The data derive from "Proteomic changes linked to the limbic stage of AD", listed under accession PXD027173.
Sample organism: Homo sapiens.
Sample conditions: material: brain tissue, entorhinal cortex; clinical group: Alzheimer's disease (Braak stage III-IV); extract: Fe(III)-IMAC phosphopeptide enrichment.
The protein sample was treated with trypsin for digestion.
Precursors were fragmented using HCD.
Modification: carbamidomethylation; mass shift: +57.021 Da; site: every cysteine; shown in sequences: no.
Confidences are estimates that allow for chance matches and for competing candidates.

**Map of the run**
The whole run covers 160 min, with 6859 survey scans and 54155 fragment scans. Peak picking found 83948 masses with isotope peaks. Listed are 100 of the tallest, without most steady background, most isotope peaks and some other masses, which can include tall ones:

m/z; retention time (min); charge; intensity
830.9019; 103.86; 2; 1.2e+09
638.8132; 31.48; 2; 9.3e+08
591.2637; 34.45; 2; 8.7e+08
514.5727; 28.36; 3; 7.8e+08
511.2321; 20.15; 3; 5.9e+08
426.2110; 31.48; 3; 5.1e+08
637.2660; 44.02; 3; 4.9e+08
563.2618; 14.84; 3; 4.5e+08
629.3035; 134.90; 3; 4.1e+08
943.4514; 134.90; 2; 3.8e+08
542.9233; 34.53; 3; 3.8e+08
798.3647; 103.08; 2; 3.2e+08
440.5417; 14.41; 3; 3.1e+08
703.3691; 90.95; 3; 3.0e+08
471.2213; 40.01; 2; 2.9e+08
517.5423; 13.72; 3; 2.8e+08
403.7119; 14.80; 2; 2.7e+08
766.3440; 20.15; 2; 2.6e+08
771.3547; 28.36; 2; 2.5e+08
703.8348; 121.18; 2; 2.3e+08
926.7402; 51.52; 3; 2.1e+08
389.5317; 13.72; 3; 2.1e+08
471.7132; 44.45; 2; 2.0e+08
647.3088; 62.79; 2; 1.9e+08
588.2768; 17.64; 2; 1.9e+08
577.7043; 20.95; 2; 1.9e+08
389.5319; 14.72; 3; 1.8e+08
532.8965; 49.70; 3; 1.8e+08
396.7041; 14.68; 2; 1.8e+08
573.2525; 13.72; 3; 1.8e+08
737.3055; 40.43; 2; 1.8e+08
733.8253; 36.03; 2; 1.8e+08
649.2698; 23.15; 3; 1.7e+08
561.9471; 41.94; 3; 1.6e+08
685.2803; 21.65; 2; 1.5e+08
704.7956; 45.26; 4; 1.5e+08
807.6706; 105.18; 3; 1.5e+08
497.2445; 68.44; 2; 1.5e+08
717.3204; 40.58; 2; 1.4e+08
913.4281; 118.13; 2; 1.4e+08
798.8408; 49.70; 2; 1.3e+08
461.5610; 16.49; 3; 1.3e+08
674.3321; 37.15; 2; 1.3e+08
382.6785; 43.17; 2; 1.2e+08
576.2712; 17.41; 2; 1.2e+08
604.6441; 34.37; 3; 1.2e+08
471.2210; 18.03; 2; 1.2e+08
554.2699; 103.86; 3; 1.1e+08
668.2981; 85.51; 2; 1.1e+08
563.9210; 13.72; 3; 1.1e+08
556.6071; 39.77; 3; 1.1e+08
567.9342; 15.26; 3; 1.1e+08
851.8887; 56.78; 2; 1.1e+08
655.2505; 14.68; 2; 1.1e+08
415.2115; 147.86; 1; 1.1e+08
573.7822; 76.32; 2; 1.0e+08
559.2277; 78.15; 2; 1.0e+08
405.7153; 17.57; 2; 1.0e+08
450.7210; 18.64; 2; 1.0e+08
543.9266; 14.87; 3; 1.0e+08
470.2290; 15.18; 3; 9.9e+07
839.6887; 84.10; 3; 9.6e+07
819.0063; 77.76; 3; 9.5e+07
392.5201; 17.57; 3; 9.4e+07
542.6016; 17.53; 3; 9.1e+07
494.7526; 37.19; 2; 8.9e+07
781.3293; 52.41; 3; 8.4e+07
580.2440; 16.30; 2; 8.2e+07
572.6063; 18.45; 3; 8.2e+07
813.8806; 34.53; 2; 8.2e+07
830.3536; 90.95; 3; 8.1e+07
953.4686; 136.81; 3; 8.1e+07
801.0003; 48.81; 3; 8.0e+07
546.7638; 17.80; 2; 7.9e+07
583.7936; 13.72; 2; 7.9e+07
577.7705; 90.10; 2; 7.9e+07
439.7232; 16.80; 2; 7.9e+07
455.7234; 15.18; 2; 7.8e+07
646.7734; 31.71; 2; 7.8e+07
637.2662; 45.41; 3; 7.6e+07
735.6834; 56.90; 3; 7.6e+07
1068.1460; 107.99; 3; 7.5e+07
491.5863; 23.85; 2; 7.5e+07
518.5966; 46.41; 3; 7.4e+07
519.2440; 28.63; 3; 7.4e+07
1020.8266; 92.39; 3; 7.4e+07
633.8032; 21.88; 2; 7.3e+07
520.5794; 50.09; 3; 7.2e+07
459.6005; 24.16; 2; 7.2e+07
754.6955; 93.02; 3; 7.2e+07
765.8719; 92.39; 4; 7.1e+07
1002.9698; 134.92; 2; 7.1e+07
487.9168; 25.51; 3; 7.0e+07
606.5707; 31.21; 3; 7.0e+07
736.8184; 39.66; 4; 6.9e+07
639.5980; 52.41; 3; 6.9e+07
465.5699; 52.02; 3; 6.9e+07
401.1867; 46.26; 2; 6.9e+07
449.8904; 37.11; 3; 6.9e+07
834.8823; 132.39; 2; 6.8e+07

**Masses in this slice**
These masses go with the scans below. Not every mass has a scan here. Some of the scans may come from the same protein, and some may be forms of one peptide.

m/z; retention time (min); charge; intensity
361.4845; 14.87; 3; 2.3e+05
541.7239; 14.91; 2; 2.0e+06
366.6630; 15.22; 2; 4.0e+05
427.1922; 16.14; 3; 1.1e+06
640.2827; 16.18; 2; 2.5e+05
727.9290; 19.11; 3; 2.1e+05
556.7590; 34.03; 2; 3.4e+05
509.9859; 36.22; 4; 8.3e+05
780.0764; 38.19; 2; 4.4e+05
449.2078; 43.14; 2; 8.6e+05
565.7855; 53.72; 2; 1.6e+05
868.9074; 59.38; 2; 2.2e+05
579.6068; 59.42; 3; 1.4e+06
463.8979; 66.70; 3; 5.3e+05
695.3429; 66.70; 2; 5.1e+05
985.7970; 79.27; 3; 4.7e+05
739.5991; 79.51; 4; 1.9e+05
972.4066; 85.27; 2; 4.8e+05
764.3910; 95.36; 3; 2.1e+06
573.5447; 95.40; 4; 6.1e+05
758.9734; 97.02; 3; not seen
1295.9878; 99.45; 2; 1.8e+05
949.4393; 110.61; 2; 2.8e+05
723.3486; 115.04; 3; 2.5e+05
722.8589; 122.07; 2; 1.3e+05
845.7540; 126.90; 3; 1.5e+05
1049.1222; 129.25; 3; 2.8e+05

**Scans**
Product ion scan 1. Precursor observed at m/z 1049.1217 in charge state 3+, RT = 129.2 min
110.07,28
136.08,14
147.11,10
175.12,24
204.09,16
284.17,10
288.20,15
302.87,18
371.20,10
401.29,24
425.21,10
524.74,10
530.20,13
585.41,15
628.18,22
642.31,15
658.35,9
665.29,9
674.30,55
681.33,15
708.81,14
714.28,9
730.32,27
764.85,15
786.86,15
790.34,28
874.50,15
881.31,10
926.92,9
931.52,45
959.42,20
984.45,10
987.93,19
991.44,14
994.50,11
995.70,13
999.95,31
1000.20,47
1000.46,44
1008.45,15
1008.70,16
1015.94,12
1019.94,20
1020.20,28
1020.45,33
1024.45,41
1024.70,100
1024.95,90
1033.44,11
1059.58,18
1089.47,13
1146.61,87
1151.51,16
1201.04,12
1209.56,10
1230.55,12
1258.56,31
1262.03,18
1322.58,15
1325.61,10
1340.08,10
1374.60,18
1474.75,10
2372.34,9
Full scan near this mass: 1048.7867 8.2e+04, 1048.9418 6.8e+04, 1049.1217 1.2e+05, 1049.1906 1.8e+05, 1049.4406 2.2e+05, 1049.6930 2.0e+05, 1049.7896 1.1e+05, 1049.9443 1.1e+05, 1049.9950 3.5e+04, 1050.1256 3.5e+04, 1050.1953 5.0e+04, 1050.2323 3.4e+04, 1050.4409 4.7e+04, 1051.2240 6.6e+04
Best candidate: QNS(ph)LNDEGCQSDLEDNVSQGSSDALLLR isolated at M+1, probable, 85%
From: BTB/POZ domain-containing protein KCTD8 (KCTD8, Q6ZWB6)
Fragment annotation:
| m/z | ion |
|---|---|
| 175.12 | y1 |
| 288.20 | y2 |
| 401.29 | y3 |
| 425.21 | b4-H3PO4 |
| 585.41 | y5 |
| 874.50 | y8 |
| 881.31 | b7 |
| 931.52 | y9 |
| 1059.58 | y10 |
| 1146.61 | y11 |
| 1474.75 | y14 |

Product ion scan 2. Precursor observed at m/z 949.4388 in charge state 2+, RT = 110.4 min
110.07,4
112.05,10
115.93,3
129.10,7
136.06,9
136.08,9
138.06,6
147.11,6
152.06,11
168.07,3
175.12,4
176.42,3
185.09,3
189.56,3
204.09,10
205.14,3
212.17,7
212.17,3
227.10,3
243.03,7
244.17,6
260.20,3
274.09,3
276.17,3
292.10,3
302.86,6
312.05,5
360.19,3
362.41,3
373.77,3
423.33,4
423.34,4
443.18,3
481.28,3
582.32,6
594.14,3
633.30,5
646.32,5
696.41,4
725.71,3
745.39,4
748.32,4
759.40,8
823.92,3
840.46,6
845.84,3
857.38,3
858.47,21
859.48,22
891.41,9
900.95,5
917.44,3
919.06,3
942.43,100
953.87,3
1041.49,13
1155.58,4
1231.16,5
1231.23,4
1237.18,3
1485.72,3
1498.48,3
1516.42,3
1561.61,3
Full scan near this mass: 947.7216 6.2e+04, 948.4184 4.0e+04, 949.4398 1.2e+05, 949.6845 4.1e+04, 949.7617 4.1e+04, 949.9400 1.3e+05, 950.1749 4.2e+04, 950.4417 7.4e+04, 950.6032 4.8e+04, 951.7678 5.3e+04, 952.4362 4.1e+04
Best candidate: YLTAS(ph)QLVPPDNQDTR, possible, 60%; YLT(ph)ASQLVPPDNQDTR, unlikely, 30%
From: Phosphatidylinositol 4-kinase alpha (PI4KA, P42356)
Fragment annotation, assuming the first:
| m/z | ion |
|---|---|
| 136.08 | imm(Y) |
| 175.12 | y1 |
| 276.17 | y2 |
| 360.19 | b3-H2O |
| 633.30 | y5 |
| 646.32 | b6-H3PO4 |
| 748.32 | y6 |
| 759.40 | b7-H3PO4 |
| 857.38 | b7 |
| 858.47 | b8-H3PO4 |
| 859.48 | b8-H3PO4 iso1 |
| 942.43 | y8 |
| 1041.49 | y9 |

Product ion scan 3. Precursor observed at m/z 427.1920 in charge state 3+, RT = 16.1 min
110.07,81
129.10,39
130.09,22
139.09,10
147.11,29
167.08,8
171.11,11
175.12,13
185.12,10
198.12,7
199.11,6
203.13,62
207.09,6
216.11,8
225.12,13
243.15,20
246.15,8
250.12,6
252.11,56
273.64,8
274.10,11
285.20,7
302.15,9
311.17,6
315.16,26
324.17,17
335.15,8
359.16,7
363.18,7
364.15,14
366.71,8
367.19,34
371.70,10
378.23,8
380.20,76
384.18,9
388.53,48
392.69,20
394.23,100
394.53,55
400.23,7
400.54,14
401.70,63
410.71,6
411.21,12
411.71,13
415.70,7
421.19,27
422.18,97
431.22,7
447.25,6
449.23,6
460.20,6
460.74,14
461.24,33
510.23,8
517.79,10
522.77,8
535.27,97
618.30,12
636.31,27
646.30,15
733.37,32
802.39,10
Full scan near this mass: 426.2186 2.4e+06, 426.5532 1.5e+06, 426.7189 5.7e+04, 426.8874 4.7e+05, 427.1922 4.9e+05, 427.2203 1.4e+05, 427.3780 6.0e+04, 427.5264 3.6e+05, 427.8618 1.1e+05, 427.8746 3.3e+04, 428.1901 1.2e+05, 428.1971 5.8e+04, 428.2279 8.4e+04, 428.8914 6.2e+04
Best candidate: HNKS(ph)PTLSCR, confident, 99%
From: Rho GTPase-activating protein 21 (ARHGAP21, Q5T5U3)
Fragment annotation:
| m/z | ion |
|---|---|
| 110.07 | imm(H) |
| 171.11 | PT-CO internal |
| 175.12 | y1 |
| 199.11 | PT internal |
| 225.12 | b4-H3PO4(2+) |
| 243.15 | NK internal |
| 252.11 | b2 |
| 273.64 | b5-H3PO4(2+) |
| 274.10 | b4(2+) |
| 324.17 | b6-H3PO4(2+) |
| 335.15 | y2 |
| 363.18 | b3-NH3 |
| 364.15 | b6-H2O(2+) |
| 367.19 | y6(2+) |
| 380.20 | b3 |
| 394.53 | precursor-H3PO4(3+) |
| 401.70 | y7-H3PO4(2+) |
| 421.19 | precursor-H2O(3+) |
| 422.18 | y3 |
| 449.23 | b4-H3PO4 |
| 522.77 | y9-H3PO4(2+) |
| 535.27 | y4 |
| 618.30 | y5-H2O |
| 636.31 | y5 |
| 733.37 | y6 |
| 802.39 | y7-H3PO4 |

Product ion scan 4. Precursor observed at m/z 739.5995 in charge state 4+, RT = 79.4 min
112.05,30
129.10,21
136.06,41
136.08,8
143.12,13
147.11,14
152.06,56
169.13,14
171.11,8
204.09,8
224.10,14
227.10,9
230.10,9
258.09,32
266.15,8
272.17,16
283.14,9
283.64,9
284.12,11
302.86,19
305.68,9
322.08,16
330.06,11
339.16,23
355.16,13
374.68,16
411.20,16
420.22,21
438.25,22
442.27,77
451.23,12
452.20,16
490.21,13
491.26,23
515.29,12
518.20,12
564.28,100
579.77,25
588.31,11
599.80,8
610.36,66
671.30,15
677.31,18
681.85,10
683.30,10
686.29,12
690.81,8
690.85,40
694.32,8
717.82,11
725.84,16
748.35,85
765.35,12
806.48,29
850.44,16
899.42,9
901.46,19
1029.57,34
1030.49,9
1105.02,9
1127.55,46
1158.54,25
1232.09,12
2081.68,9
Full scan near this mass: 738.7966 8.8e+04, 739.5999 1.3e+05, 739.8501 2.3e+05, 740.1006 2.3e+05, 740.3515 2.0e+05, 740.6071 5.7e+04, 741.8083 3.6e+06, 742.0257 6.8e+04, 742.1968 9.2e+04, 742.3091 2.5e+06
Best candidate: PCPPPQAPANQPEGASSAAPGS(ph)PVPAPPTK, probable, 90%
From: Kinase non-catalytic C-lobe domain-containing protein 1 (KNDC1, Q76NI1)
Fragment annotation:
| m/z | ion |
|---|---|
| 129.10 | y1-H2O |
| 147.11 | y1 |
| 227.10 | PE internal |
| 230.10 | a2 |
| 258.09 | b2 |
| 266.15 | PAP internal |
| 283.14 | PAN internal |
| 284.12 | PEG internal |
| 305.68 | y6(2+) |
| 322.08 | PGS(ph) internal |
| 355.16 | QPE internal |
| 411.20 | PANQ internal |
| 420.22 | PPPQ internal |
| 438.25 | y9-H3PO4(2+) |
| 442.27 | y4 |
| 452.20 | b4 |
| 491.26 | PPPQA internal |
| 515.29 | y11-H3PO4(2+) |
| 518.20 | PGS(ph)PV internal |
| 564.28 | y11(2+) |
| 588.31 | PPPQAP internal |
| 599.80 | y12(2+) |
| 610.36 | y6 |
| 677.31 | b6 |
| 748.35 | b7 |
| 806.48 | y8 |
| 850.44 | y19-H3PO4(2+) |
| 899.42 | y19(2+) |
| 1029.57 | y11-H3PO4 |
| 1127.55 | y11 |
| 1158.54 | b11 |

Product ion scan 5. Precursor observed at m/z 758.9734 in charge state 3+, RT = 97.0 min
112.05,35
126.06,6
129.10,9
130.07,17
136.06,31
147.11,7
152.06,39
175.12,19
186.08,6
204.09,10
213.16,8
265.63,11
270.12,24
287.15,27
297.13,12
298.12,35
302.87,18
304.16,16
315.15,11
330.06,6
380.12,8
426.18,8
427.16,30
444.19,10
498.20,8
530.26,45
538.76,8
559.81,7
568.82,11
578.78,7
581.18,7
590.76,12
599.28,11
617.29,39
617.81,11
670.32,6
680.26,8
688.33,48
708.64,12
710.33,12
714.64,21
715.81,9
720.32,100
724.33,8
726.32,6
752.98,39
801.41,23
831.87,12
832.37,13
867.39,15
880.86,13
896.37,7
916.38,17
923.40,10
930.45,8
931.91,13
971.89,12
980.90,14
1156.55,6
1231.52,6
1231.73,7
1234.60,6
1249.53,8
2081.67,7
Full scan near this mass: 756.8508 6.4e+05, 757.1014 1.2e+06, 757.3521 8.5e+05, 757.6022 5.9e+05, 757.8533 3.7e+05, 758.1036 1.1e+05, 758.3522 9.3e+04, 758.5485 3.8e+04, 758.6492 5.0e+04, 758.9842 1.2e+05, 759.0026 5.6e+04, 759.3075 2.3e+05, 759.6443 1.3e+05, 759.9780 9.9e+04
Best candidate: not identified

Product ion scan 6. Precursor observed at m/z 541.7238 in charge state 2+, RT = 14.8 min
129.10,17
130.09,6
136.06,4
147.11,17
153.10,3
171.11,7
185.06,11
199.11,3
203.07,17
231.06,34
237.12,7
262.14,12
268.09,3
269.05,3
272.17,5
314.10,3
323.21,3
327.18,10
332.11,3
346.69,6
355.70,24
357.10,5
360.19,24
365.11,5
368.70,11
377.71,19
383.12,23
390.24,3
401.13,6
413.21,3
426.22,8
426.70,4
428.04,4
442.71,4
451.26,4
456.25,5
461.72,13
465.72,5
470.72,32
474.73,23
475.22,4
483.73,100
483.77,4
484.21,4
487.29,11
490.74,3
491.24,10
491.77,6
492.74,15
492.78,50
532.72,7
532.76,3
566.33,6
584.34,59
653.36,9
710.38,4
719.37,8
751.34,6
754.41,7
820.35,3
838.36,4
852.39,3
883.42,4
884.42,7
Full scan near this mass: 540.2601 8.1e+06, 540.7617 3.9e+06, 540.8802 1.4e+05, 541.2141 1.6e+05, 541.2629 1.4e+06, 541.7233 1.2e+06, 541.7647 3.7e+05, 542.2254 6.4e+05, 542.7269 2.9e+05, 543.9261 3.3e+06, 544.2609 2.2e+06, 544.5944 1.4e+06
Best candidate: DDTS(ph)PPKDK, confident, 99%
From: Rho GTPase-activating protein 21 (ARHGAP21, Q5T5U3)
Fragment annotation:
| m/z | ion |
|---|---|
| 129.10 | y1-H2O |
| 130.09 | y1-NH3 |
| 147.11 | y1 |
| 203.07 | a2 |
| 231.06 | b2 |
| 262.14 | y2 |
| 314.10 | b3-H2O |
| 323.21 | PPK internal |
| 327.18 | y6-H3PO4(2+) |
| 332.11 | b3 |
| 377.71 | y7-H3PO4(2+) |
| 390.24 | y3 |
| 401.13 | b4-H3PO4 |
| 426.70 | y7(2+) |
| 484.21 | y8(2+) |
| 487.29 | y4 |
| 492.74 | precursor-H3PO4(2+) |
| 532.72 | precursor-H2O(2+) |
| 566.33 | y5-H2O |
| 584.34 | y5 |
| 653.36 | y6-H3PO4 |
| 751.34 | y6 |
| 754.41 | y7-H3PO4 |
| 838.36 | b8-H3PO4 |
| 852.39 | y7 |

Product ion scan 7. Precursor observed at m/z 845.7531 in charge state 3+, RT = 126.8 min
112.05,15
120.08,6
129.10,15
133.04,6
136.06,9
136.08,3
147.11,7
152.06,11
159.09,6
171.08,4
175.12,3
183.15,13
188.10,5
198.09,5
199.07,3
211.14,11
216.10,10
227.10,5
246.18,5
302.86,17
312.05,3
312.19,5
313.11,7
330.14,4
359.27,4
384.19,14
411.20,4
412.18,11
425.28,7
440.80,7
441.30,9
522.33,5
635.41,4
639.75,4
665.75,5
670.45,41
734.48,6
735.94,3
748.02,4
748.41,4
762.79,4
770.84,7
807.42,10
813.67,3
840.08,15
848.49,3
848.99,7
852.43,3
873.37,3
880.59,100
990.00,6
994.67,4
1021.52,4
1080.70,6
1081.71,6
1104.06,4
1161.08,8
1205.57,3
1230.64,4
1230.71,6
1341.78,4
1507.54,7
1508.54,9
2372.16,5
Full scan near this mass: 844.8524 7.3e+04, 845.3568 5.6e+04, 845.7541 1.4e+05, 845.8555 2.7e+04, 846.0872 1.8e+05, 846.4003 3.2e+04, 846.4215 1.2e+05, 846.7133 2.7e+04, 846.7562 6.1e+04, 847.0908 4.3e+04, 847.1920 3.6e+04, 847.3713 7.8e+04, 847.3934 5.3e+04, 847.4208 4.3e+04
Best candidate: QSNVEDS(ph)PEKTCSIPIPTIIVK, probable, 90%
From: SH3 and multiple ankyrin repeat domains protein 2 (SHANK2, Q9UPX8)
Fragment annotation:
| m/z | ion |
|---|---|
| 129.10 | y1-H2O |
| 133.04 | imm(C(cam)) |
| 147.11 | y1 |
| 183.15 | IP-CO internal |
| 188.10 | a2 |
| 198.09 | b2-H2O |
| 199.07 | b2-NH3 |
| 211.14 | IP internal |
| 216.10 | b2 |
| 227.10 | PE internal |
| 246.18 | y2 |
| 312.19 | IPT internal |
| 313.11 | b3-NH3 |
| 330.14 | b3 |
| 359.27 | y3 |
| 411.20 | b4-H2O |
| 412.18 | b4-NH3 |
| 425.28 | IPTI internal |
| 440.80 | y8(2+) |
| 522.33 | PIPTI internal |
| 635.41 | PIPTII internal |
| 639.75 | b11-NH3(2+) |
| 670.45 | y6 |
| 762.79 | b13-H2O(2+) |
| 840.08 | precursor-NH3(3+) |
| 848.49 | y15(2+) |
| 848.99 | y15(2+) iso1 |
| 880.59 | y8 |
| 1080.70 | y10 |
| 1081.71 | y10 iso1 |
| 1341.78 | y12 |

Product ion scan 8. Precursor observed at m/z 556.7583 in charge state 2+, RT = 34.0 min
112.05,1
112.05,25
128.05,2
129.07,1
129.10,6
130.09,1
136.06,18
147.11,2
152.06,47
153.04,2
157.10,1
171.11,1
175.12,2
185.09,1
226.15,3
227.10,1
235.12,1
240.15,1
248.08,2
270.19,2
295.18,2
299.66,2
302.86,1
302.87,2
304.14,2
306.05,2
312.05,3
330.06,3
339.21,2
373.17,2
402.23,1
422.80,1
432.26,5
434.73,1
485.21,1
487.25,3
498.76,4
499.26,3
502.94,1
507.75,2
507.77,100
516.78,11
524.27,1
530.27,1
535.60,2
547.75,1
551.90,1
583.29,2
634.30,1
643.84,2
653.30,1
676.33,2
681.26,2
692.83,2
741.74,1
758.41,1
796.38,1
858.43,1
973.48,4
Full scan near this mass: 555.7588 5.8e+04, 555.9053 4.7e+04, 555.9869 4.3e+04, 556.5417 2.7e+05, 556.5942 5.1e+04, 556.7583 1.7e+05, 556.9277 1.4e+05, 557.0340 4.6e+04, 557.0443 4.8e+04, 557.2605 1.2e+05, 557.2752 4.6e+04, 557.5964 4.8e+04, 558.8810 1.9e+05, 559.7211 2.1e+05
Best candidate: RLS(ph)EDGISR, confident, 99%
From: Kinase non-catalytic C-lobe domain-containing protein 1 (KNDC1, Q76NI1)
Fragment annotation:
| m/z | ion |
|---|---|
| 175.12 | y1 |
| 270.19 | b2 |
| 339.21 | b3-H3PO4 |
| 432.26 | y4 |
| 507.77 | precursor-H3PO4(2+) |
| 547.75 | precursor-H2O(2+) |
| 583.29 | b5-H3PO4 |
| 676.33 | y6 |
| 681.26 | b5 |
| 858.43 | y8-H3PO4 |

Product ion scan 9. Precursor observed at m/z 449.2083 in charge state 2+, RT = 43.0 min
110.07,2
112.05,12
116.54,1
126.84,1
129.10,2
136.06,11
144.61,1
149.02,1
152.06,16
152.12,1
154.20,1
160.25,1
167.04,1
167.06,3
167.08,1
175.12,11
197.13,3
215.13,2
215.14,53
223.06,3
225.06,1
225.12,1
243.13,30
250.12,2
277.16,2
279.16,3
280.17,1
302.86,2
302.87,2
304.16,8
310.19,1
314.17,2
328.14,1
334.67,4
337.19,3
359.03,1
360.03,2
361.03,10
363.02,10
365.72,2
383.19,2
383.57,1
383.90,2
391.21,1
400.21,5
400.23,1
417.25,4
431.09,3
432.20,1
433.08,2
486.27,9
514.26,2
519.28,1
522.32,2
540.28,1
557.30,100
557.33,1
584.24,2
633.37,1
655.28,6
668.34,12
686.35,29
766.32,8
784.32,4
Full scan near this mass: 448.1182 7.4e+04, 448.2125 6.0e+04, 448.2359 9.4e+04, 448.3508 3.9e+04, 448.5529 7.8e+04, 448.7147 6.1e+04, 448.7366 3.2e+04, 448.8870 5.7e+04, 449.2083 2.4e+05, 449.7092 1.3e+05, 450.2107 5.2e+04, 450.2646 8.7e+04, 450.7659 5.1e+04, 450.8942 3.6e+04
Best candidate: LEAS(ph)IER, possible, 50%; IEAS(ph)LER, possible, 50%
From: Guanine nucleotide-binding protein G(I)/G(S)/G(O) subunit gamma-12 (GNG12, Q9UBI6) (or a close relative)
Fragment annotation, assuming the first:
| m/z | ion |
|---|---|
| 175.12 | y1 |
| 215.14 | a2 |
| 225.12 | b2-H2O |
| 243.13 | b2 |
| 279.16 | y5-H3PO4(2+) |
| 304.16 | y2 |
| 314.17 | b3 |
| 328.14 | y5(2+) |
| 383.19 | b4-H3PO4 |
| 417.25 | y3 |
| 486.27 | y4-H3PO4 |
| 557.30 | y5-H3PO4 |
| 584.24 | y4 |
| 655.28 | y5 |
| 686.35 | y6-H3PO4 |
| 766.32 | y6-H2O |
| 784.32 | y6 |

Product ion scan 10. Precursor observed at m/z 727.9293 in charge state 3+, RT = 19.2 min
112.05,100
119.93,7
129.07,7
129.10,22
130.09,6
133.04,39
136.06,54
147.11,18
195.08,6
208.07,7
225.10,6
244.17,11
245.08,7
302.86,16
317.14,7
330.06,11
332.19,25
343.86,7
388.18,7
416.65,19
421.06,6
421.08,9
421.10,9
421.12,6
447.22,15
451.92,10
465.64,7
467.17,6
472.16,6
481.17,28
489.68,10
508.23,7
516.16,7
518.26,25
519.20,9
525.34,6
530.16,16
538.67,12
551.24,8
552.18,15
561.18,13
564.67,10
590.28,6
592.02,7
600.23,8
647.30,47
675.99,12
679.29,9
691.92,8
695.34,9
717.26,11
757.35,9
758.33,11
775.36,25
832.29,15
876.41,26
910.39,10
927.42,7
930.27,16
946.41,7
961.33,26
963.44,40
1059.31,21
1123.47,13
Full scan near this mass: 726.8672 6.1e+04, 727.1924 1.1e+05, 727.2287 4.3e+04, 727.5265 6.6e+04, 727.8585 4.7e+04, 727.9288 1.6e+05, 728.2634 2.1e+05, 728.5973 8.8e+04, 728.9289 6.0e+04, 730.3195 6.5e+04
Best candidate: CRS(ph)DSEDECSTQEADGQK, likely, 65%; CRSDS(ph)EDECSTQEADGQK, unlikely, 35%
From: Phosphatidylinositol 4-kinase alpha (PI4KA, P42356) (or a close relative)
Fragment annotation, assuming the first:
| m/z | ion |
|---|---|
| 129.10 | y1-H2O |
| 130.09 | y1-NH3 |
| 133.04 | a1 |
| 147.11 | y1 |
| 245.08 | ED internal |
| 317.14 | b2 |
| 332.19 | y3 |
| 388.18 | y7(2+) |
| 416.65 | b7-H3PO4(2+) |
| 447.22 | y4 |
| 465.64 | b7(2+) |
| 481.17 | b8-H3PO4(2+) |
| 518.26 | y5 |
| 530.16 | b8(2+) |
| 561.18 | b9-H3PO4(2+) |
| 647.30 | y6 |
| 717.26 | b6-H3PO4 |
| 757.35 | y7-H2O |
| 758.33 | y7-NH3 |
| 775.36 | y7 |
| 832.29 | b7-H3PO4 |
| 876.41 | y8 |
| 930.27 | b7 |
| 946.41 | y9-NH3 |
| 961.33 | b8-H3PO4 |
| 963.44 | y9 |
| 1059.31 | b8 |
| 1123.47 | y10 |

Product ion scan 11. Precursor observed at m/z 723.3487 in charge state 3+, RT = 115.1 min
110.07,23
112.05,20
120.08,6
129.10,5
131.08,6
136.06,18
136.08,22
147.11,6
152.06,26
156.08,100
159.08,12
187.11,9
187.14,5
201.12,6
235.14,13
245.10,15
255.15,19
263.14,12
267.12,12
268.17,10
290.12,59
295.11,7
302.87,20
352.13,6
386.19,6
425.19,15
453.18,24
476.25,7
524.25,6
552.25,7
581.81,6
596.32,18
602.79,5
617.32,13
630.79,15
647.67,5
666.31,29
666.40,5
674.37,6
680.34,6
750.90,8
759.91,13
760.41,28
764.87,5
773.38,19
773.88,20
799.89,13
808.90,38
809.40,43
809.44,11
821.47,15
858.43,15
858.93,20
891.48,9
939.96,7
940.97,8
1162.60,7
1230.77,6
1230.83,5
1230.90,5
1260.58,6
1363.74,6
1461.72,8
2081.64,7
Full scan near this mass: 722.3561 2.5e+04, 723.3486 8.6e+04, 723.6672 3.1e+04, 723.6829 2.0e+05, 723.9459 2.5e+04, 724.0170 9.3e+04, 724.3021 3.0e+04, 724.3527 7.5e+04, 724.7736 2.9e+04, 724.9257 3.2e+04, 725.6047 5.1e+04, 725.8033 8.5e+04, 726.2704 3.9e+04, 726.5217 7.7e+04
Best candidate: TGMYVATLAGSQS(ph)PKPLMVH, probable, 85%; TGMYVATLAGS(ph)QSPKPLMVH, unlikely, 10%
From: Sodium-dependent proline transporter (SLC6A7, Q99884)
Fragment annotation, assuming the first:
| m/z | ion |
|---|---|
| 110.07 | imm(H) |
| 131.08 | a2 |
| 136.08 | imm(Y) |
| 156.08 | y1 |
| 159.08 | b2 |
| 235.14 | YV-CO internal |
| 255.15 | y2 |
| 263.14 | YV internal |
| 267.12 | MY-CO internal |
| 290.12 | b3 |
| 295.11 | MY internal |
| 352.13 | GMY internal |
| 386.19 | y3 |
| 425.19 | a4 |
| 453.18 | b4 |
| 524.25 | a5 |
| 552.25 | b5 |
| 581.81 | y11-H3PO4(2+) |
| 596.32 | y5 |
| 617.32 | y12-H3PO4(2+) |
| 630.79 | y11(2+) |
| 666.31 | y12(2+) |
| 666.40 | PKPLMV internal |
| 759.91 | y15-H3PO4(2+) |
| 764.87 | y14-NH3(2+) |
| 773.38 | y14(2+) |
| 773.88 | y14(2+) iso1 |
| 799.89 | y15-H2O(2+) |
| 808.90 | y15(2+) |
| 809.40 | y15(2+) iso1 |
| 809.44 | y16-H3PO4(2+) |
| 821.47 | y7 |
| 858.43 | y16(2+) |
| 858.93 | y16(2+) iso1 |
| 939.96 | y17(2+) |
| 1162.60 | y11-H3PO4 |
| 1260.58 | y11 |

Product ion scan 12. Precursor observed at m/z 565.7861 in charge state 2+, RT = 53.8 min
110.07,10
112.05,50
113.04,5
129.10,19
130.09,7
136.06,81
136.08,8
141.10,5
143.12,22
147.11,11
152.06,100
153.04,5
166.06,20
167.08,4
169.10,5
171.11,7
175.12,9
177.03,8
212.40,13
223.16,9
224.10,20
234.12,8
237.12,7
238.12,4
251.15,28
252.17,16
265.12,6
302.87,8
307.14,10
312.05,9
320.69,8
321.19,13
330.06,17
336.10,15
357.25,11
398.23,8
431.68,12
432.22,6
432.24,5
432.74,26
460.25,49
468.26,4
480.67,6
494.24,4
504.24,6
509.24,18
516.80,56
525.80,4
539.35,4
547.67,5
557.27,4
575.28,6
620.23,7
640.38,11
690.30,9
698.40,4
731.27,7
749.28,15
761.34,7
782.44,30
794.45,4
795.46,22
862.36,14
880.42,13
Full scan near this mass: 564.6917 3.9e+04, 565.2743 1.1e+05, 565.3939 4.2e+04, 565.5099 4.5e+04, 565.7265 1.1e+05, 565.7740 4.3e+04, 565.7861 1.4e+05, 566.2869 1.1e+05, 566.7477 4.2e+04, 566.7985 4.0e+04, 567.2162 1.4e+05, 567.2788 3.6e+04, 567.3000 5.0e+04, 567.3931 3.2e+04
Best candidate: IHNELS(ph)PLK, likely, 75%
From: Phosphatidylinositol 4-kinase alpha (PI4KA, P42356), if the peptide is right
Fragment annotation:
| m/z | ion |
|---|---|
| 110.07 | imm(H) |
| 129.10 | y1-H2O |
| 130.09 | y1-NH3 |
| 147.11 | y1 |
| 223.16 | a2 |
| 251.15 | b2 |
| 357.25 | y3 |
| 460.25 | y8-H3PO4(2+) |
| 494.24 | b4 |
| 509.24 | y8(2+) |
| 516.80 | precursor-H3PO4(2+) |
| 539.35 | y5-H3PO4 |
| 557.27 | precursor-NH3(2+) |
| 782.44 | y7-H3PO4 |
| 880.42 | y7 |

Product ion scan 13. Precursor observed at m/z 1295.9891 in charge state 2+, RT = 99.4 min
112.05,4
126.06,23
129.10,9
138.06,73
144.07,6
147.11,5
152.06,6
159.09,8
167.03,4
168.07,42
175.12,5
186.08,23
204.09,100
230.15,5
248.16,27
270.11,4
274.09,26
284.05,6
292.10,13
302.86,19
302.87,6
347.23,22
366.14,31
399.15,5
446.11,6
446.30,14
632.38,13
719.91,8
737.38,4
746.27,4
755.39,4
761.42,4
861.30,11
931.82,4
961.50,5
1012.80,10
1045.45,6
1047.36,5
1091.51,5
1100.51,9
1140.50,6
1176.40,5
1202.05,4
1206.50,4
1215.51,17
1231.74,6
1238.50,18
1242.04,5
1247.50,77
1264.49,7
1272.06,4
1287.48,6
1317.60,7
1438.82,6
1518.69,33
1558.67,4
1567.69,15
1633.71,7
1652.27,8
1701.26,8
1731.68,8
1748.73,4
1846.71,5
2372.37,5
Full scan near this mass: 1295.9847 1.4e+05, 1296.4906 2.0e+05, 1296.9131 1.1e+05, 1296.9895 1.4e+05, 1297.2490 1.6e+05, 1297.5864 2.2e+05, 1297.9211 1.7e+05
Best candidate: GPDEAM(ox)EDGEEGS(ph)DDEAEWVVTK, confident, 99%
From: EH domain-containing protein 2 (EHD2, Q9NZN4)
Fragment annotation:
| m/z | ion |
|---|---|
| 129.10 | y1-H2O |
| 147.11 | y1 |
| 159.09 | imm(W) |
| 230.15 | y2-H2O |
| 248.16 | y2 |
| 270.11 | b3 |
| 347.23 | y3 |
| 399.15 | b4 |
| 446.30 | y4 |
| 632.38 | y5 |
| 746.27 | b7 |
| 761.42 | y6 |
| 861.30 | b8 |
| 961.50 | y8 |
| 1047.36 | b10 |
| 1176.40 | b11 |
| 1287.48 | precursor-NH3(2+) |
| 1317.60 | y12-H3PO4 |

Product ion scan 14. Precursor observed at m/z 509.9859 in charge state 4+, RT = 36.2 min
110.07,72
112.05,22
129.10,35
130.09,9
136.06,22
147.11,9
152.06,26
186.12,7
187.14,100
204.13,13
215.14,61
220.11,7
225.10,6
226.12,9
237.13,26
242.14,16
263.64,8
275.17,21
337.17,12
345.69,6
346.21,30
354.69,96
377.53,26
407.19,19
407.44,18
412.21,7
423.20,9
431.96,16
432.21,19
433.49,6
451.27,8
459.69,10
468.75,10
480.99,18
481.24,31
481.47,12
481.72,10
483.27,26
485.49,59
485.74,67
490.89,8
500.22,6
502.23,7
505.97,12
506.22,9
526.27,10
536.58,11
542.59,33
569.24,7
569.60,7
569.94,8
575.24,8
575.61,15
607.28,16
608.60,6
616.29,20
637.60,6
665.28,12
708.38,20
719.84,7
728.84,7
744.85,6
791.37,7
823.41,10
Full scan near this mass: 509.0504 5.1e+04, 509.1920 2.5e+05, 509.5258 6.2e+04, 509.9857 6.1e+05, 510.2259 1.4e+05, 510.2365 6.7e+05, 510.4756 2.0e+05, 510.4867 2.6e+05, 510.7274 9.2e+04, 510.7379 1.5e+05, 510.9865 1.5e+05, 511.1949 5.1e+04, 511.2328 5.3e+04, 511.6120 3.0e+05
Best candidate: TLVHSSS(ph)DGHIDPQHAAGK, possible, 40%; TLVHSS(ph)SDGHIDPQHAAGK, unlikely, 30%; TLVHS(ph)SSDGHIDPQHAAGK, unlikely, 30%
From: TGF-beta-activated kinase 1 and MAP3K7-binding protein 3 (TAB3, Q8N5C8)
Fragment annotation, assuming the first:
| m/z | ion |
|---|---|
| 110.07 | imm(H) |
| 129.10 | y1-H2O |
| 130.09 | y1-NH3 |
| 147.11 | y1 |
| 186.12 | y2-H2O |
| 187.14 | a2 |
| 204.13 | y2 |
| 215.14 | b2 |
| 225.10 | HS internal |
| 226.12 | PQ internal |
| 237.13 | VH internal |
| 242.14 | y5(2+) |
| 275.17 | y3 |
| 346.21 | y4 |
| 354.69 | y7(2+) |
| 377.53 | y11(3+) |
| 412.21 | y8(2+) |
| 423.20 | DGHI internal |
| 451.27 | b4 |
| 468.75 | y9(2+) |
| 483.27 | y5 |
| 485.49 | precursor-H3PO4(4+) |
| 485.74 | precursor-H3PO4(4+) iso1 |
| 502.23 | b10-H3PO4(2+) |
| 575.24 | y16(3+) |
| 616.29 | b12-H3PO4(2+) |
| 665.28 | b12(2+) |
| 708.38 | y7 |
| 728.84 | b14-H3PO4(2+) |
| 744.85 | y15-H3PO4(2+) |
| 823.41 | y8 |

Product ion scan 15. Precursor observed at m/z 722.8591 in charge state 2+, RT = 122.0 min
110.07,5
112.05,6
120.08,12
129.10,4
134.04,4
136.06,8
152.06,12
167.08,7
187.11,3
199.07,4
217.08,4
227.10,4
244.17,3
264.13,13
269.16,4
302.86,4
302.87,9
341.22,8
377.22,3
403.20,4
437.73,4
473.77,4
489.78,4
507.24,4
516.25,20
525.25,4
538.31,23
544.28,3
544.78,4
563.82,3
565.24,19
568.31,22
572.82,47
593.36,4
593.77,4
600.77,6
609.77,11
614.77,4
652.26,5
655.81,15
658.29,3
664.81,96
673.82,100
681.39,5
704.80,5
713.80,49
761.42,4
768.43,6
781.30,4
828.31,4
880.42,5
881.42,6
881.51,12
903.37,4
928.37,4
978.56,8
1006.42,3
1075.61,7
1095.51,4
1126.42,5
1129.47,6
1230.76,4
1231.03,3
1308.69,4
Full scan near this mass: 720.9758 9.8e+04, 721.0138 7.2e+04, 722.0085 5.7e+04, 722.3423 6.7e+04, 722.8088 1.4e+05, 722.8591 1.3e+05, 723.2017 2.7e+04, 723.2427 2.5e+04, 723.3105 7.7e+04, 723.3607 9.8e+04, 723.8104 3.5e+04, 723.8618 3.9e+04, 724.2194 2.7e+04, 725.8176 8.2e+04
Best candidate: TTS(ph)PPLSIPTTHL, probable, 95%
From: Rho GTPase-activating protein 21 (ARHGAP21, Q5T5U3)
Fragment annotation:
| m/z | ion |
|---|---|
| 110.07 | imm(H) |
| 269.16 | y2 |
| 489.78 | y9(2+) |
| 538.31 | y10(2+) |
| 568.31 | y5 |
| 572.82 | y11-H3PO4(2+) |
| 681.39 | y6 |
| 768.43 | y7 |
| 881.51 | y8 |
| 978.56 | y9 |
| 1075.61 | y10 |

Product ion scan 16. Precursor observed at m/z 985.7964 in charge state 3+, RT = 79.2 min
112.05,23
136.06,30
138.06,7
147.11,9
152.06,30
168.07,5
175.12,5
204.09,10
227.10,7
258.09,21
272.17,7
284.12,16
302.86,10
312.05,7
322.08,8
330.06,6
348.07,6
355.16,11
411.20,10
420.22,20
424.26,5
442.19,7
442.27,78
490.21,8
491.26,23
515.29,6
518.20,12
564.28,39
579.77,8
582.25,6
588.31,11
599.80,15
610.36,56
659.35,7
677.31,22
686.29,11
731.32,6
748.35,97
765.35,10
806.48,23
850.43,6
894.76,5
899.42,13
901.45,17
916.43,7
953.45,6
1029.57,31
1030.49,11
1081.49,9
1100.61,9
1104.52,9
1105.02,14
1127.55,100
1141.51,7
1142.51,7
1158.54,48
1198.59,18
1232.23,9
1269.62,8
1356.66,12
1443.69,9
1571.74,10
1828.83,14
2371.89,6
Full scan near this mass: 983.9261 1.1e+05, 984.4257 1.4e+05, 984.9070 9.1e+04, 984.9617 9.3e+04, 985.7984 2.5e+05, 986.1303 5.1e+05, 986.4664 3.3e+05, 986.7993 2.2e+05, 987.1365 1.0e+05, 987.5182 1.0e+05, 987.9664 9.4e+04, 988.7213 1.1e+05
The same neutral mass as scan 4, in a different charge state and at about the same time. The peaks in common include that scan's y1, y4, y6, y8, y11, y11(2+), y12(2+) and y19(2+).
Best candidate: PCPPPQAPANQPEGASSAAPGS(ph)PVPAPPTK, confident, 99%
From: Kinase non-catalytic C-lobe domain-containing protein 1 (KNDC1, Q76NI1)
Fragment annotation:
| m/z | ion |
|---|---|
| 147.11 | y1 |
| 227.10 | PE internal |
| 258.09 | b2 |
| 284.12 | PEG internal |
| 322.08 | PGS(ph) internal |
| 355.16 | QPE internal |
| 411.20 | PANQ internal |
| 420.22 | PPPQ internal |
| 424.26 | y4-H2O |
| 442.19 | PEGAS internal |
| 442.27 | y4 |
| 491.26 | PPPQA internal |
| 515.29 | y11-H3PO4(2+) |
| 518.20 | PGS(ph)PV internal |
| 564.28 | y11(2+) |
| 588.31 | PPPQAP internal |
| 599.80 | y12(2+) |
| 610.36 | y6 |
| 677.31 | b6 |
| 731.32 | b7-NH3 |
| 748.35 | b7 |
| 806.48 | y8 |
| 850.43 | y19-H3PO4(2+) |
| 899.42 | y19(2+) |
| 916.43 | b9 |
| 953.45 | y29(3+) |
| 1029.57 | y11-H3PO4 |
| 1030.49 | b10 |
| 1100.61 | y12-H3PO4 |
| 1104.52 | y23(2+) |
| 1105.02 | y23(2+) iso1 |
| 1127.55 | y11 |
| 1141.51 | b11-NH3 |
| 1142.51 | b11-NH3 iso1 |
| 1158.54 | b11 |
| 1198.59 | y12 |
| 1269.62 | y13 |
| 1356.66 | y14 |
| 1443.69 | y15 |
| 1571.74 | y17 |
| 1828.83 | b19 |

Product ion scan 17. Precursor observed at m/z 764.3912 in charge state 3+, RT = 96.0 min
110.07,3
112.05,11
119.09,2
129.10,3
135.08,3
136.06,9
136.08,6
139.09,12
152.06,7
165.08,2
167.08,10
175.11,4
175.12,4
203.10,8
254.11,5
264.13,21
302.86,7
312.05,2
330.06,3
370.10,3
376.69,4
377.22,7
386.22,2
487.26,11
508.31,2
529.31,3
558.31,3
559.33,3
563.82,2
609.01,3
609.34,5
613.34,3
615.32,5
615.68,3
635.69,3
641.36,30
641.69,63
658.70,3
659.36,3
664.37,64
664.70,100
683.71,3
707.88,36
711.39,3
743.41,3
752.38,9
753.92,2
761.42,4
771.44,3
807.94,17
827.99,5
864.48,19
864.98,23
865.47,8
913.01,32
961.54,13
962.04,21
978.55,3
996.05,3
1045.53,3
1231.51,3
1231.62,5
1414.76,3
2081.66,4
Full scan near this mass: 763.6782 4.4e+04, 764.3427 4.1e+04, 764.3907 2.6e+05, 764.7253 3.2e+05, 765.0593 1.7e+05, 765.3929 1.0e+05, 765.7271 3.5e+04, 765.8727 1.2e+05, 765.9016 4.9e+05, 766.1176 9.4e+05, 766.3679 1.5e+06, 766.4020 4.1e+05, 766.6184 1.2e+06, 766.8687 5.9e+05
Compared with scan 15, this peptide measures about 846.45 Da heavier. Shifted by that mass, divided by the ion's charge: scan 15's y5 to 1414.76 (y13 here), y9(2+) to 913.01 (y17(2+) here), y10(2+) to 961.54 (y18(2+) here).
Best candidate: TTS(ph)PPLSIPTTHLIHQPAGSR, confident, 99%
From: Rho GTPase-activating protein 21 (ARHGAP21, Q5T5U3)
Fragment annotation:
| m/z | ion |
|---|---|
| 110.07 | imm(H) |
| 175.11 | a2 |
| 175.12 | y1 |
| 203.10 | b2 |
| 370.10 | b3 |
| 376.69 | y7(2+) |
| 487.26 | y5 |
| 508.31 | PPLSI internal |
| 558.31 | y10(2+) |
| 615.32 | y6 |
| 641.36 | y18(3+) |
| 641.69 | y18(3+) iso1 |
| 659.36 | y12(2+) |
| 707.88 | y13(2+) |
| 752.38 | y7 |
| 807.94 | y15(2+) |
| 864.48 | y16(2+) |
| 864.98 | y16(2+) iso1 |
| 865.47 | y8 |
| 913.01 | y17(2+) |
| 961.54 | y18(2+) |
| 962.04 | y18(2+) iso1 |
| 978.55 | y9 |
| 996.05 | y19-H3PO4(2+) |
| 1414.76 | y13 |

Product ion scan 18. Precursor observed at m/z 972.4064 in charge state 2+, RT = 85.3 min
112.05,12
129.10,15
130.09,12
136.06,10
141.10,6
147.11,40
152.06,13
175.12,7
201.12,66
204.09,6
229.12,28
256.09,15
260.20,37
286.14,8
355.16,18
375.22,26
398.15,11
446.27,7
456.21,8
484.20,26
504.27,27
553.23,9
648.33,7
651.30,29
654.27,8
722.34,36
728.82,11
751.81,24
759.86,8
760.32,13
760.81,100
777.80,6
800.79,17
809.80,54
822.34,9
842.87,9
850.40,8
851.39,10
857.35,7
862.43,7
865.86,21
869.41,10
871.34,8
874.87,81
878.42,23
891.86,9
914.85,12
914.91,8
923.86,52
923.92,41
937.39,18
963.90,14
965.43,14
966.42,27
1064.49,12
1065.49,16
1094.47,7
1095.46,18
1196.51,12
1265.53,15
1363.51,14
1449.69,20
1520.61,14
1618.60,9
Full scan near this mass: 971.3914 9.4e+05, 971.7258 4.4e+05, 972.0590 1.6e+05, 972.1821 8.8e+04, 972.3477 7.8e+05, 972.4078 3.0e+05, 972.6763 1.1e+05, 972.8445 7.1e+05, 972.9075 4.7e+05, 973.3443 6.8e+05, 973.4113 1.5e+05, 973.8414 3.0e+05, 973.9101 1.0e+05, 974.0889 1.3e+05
Best candidate: APCS(ph)PTSVSDVDSDALSR, possible, 60%; APCSPTS(ph)VSDVDSDALSR, unlikely, 20%; APCSPT(ph)SVSDVDSDALSR, unlikely, 5%
From: Kinase non-catalytic C-lobe domain-containing protein 1 (KNDC1, Q76NI1)
Fragment annotation, assuming the first:
| m/z | ion |
|---|---|
| 141.10 | a2 |
| 175.12 | y1 |
| 398.15 | b4-H3PO4 |
| 446.27 | y4 |
| 648.33 | y6 |
| 862.43 | y8 |
| 963.90 | precursor-NH3(2+) |
| 1064.49 | y10 |
| 1065.49 | y10 iso1 |

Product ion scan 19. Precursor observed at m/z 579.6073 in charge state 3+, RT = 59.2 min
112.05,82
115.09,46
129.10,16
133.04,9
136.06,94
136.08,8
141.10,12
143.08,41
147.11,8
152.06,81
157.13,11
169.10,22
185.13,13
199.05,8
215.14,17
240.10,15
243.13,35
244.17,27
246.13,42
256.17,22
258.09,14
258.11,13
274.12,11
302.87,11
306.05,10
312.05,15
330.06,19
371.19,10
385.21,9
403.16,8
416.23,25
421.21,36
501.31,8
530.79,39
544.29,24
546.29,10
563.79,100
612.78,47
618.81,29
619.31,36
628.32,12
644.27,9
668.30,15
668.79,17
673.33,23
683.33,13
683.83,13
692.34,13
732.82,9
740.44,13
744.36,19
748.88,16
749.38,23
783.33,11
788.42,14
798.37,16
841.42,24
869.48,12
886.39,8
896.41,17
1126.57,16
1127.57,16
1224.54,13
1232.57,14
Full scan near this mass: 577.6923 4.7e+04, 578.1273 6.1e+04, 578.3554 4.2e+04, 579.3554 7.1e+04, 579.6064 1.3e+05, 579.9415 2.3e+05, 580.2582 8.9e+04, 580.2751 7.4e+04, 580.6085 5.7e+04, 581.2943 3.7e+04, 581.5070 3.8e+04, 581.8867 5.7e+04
Best candidate: AALEQPCEGS(ph)LTRPK, probable, 95%
From: Complexin-2 (CPLX2, Q6PUV4)
Fragment annotation:
| m/z | ion |
|---|---|
| 115.09 | a2 |
| 129.10 | y1-H2O |
| 133.04 | imm(C(cam)) |
| 143.08 | b2 |
| 147.11 | y1 |
| 244.17 | y2 |
| 256.17 | b3 |
| 371.19 | LEQ internal |
| 385.21 | b4 |
| 501.31 | y4 |
| 563.79 | y10-H3PO4(2+) |
| 612.78 | y10(2+) |
| 668.30 | y11-NH3(2+) |
| 668.79 | y11-NH3(2+) iso1 |
| 692.34 | y12-H3PO4(2+) |
| 732.82 | y12-NH3(2+) |
| 740.44 | y7-H3PO4 |
| 748.88 | y13-H3PO4(2+) |
| 749.38 | y13-H3PO4(2+) iso1 |
| 869.48 | y8-H3PO4 |
| 1126.57 | y10-H3PO4 |
| 1127.57 | y10-H3PO4 iso1 |
| 1224.54 | y10 |

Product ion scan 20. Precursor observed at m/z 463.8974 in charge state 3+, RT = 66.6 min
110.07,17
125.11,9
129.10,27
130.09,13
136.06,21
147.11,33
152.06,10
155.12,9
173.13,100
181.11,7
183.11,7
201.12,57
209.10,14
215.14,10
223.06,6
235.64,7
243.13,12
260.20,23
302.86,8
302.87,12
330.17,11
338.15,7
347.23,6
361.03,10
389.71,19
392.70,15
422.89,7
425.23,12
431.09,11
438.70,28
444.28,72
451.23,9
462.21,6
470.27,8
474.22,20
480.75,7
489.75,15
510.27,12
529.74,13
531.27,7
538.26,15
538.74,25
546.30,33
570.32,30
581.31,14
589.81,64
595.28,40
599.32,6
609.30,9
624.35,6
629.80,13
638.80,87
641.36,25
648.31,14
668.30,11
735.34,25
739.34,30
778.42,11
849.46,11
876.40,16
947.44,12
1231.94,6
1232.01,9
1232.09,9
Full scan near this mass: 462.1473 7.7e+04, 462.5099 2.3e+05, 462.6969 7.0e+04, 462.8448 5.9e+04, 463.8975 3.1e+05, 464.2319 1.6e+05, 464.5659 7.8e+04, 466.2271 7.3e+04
Best candidate: LSLEAHAGS(ph)PSLK, confident, 99%
From: Kinase non-catalytic C-lobe domain-containing protein 1 (KNDC1, Q76NI1)
Fragment annotation:
| m/z | ion |
|---|---|
| 110.07 | imm(H) |
| 129.10 | y1-H2O |
| 130.09 | y1-NH3 |
| 147.11 | y1 |
| 173.13 | a2 |
| 181.11 | AH-CO internal |
| 183.11 | b2-H2O |
| 201.12 | b2 |
| 209.10 | AH internal |
| 215.14 | LE-CO internal |
| 243.13 | LE internal |
| 260.20 | y2 |
| 330.17 | SLE internal |
| 338.15 | EAH internal |
| 347.23 | y3 |
| 389.71 | y8-H3PO4(2+) |
| 438.70 | y8(2+) |
| 444.28 | y4 |
| 451.23 | LEAH internal |
| 474.22 | y9(2+) |
| 489.75 | y10-H3PO4(2+) |
| 529.74 | y10-H2O(2+) |
| 538.74 | y10(2+) |
| 546.30 | y11-H3PO4(2+) |
| 570.32 | y6-H3PO4 |
| 589.81 | y12-H3PO4(2+) |
| 595.28 | y11(2+) |
| 629.80 | y12-H2O(2+) |
| 638.80 | y12(2+) |
| 641.36 | y7-H3PO4 |
| 668.30 | y6 |
| 739.34 | y7 |
| 778.42 | y8-H3PO4 |
| 849.46 | y9-H3PO4 |
| 876.40 | y8 |
| 947.44 | y9 |

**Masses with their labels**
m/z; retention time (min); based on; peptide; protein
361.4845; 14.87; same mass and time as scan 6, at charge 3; DDTS(ph)PPKDK; ARHGAP21
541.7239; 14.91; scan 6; DDTS(ph)PPKDK; ARHGAP21
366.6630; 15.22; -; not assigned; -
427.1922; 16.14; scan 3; HNKS(ph)PTLSCR; ARHGAP21
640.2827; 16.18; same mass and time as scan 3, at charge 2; HNKS(ph)PTLSCR; ARHGAP21
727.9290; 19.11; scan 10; CRS(ph)DSEDECSTQEADGQK (site uncertain); PI4KA (or a close relative)
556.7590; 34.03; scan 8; RLS(ph)EDGISR; KNDC1
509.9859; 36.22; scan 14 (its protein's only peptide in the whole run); TLVHSSS(ph)DGHIDPQHAAGK (site uncertain); TAB3 (rests on one peptide)
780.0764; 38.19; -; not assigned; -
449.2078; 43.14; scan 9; LEAS(ph)IER (I or L uncertain); GNG12 (or a close relative)
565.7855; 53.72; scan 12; IHNELS(ph)PLK (uncertain); PI4KA, if the peptide is right
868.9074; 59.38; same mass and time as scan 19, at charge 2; AALEQPCEGS(ph)LTRPK; CPLX2
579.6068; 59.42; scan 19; AALEQPCEGS(ph)LTRPK; CPLX2
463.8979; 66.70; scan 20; LSLEAHAGS(ph)PSLK; KNDC1
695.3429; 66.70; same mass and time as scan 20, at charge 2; LSLEAHAGS(ph)PSLK; KNDC1
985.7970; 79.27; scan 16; PCPPPQAPANQPEGASSAAPGS(ph)PVPAPPTK; KNDC1
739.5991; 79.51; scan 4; PCPPPQAPANQPEGASSAAPGS(ph)PVPAPPTK; KNDC1
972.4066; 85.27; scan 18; APCS(ph)PTSVSDVDSDALSR (site uncertain); KNDC1
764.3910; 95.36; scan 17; TTS(ph)PPLSIPTTHLIHQPAGSR; ARHGAP21
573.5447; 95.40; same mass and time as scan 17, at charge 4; TTS(ph)PPLSIPTTHLIHQPAGSR; ARHGAP21
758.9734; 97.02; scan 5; not assigned; -
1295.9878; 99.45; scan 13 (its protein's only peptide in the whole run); GPDEAM(ox)EDGEEGS(ph)DDEAEWVVTK; EHD2 (rests on one peptide)
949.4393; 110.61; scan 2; YLTAS(ph)QLVPPDNQDTR (site uncertain); PI4KA
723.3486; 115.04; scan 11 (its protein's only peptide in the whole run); TGMYVATLAGSQS(ph)PKPLMVH (site uncertain); SLC6A7 (rests on one peptide)
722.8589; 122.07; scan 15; TTS(ph)PPLSIPTTHL; ARHGAP21
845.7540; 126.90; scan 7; QSNVEDS(ph)PEKTCSIPIPTIIVK; SHANK2
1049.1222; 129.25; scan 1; QNS(ph)LNDEGCQSDLEDNVSQGSSDALLLR isolated at M+1; KCTD8

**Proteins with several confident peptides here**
- Scans 2 and 10: 2 peptides of Phosphatidylinositol 4-kinase alpha (PI4KA, P42356). These scans cover residues 1420-1435 and 1824-1841 of its 2102 residues. 1 of the peptides could also come from a close relative. Scan 12 may belong here too.
- Scans 3, 6, 15 and 17: 4 peptides of Rho GTPase-activating protein 21 (ARHGAP21, Q5T5U3). These scans cover residues 317-337, 1112-1120 and 1511-1520 of its 1958 residues.
- Scans 4, 8, 16, 18 and 20: 4 peptides of Kinase non-catalytic C-lobe domain-containing protein 1 (KNDC1, Q76NI1). These scans cover residues 715-727, 759-788, 1010-1027 and 1403-1411 of its 1749 residues.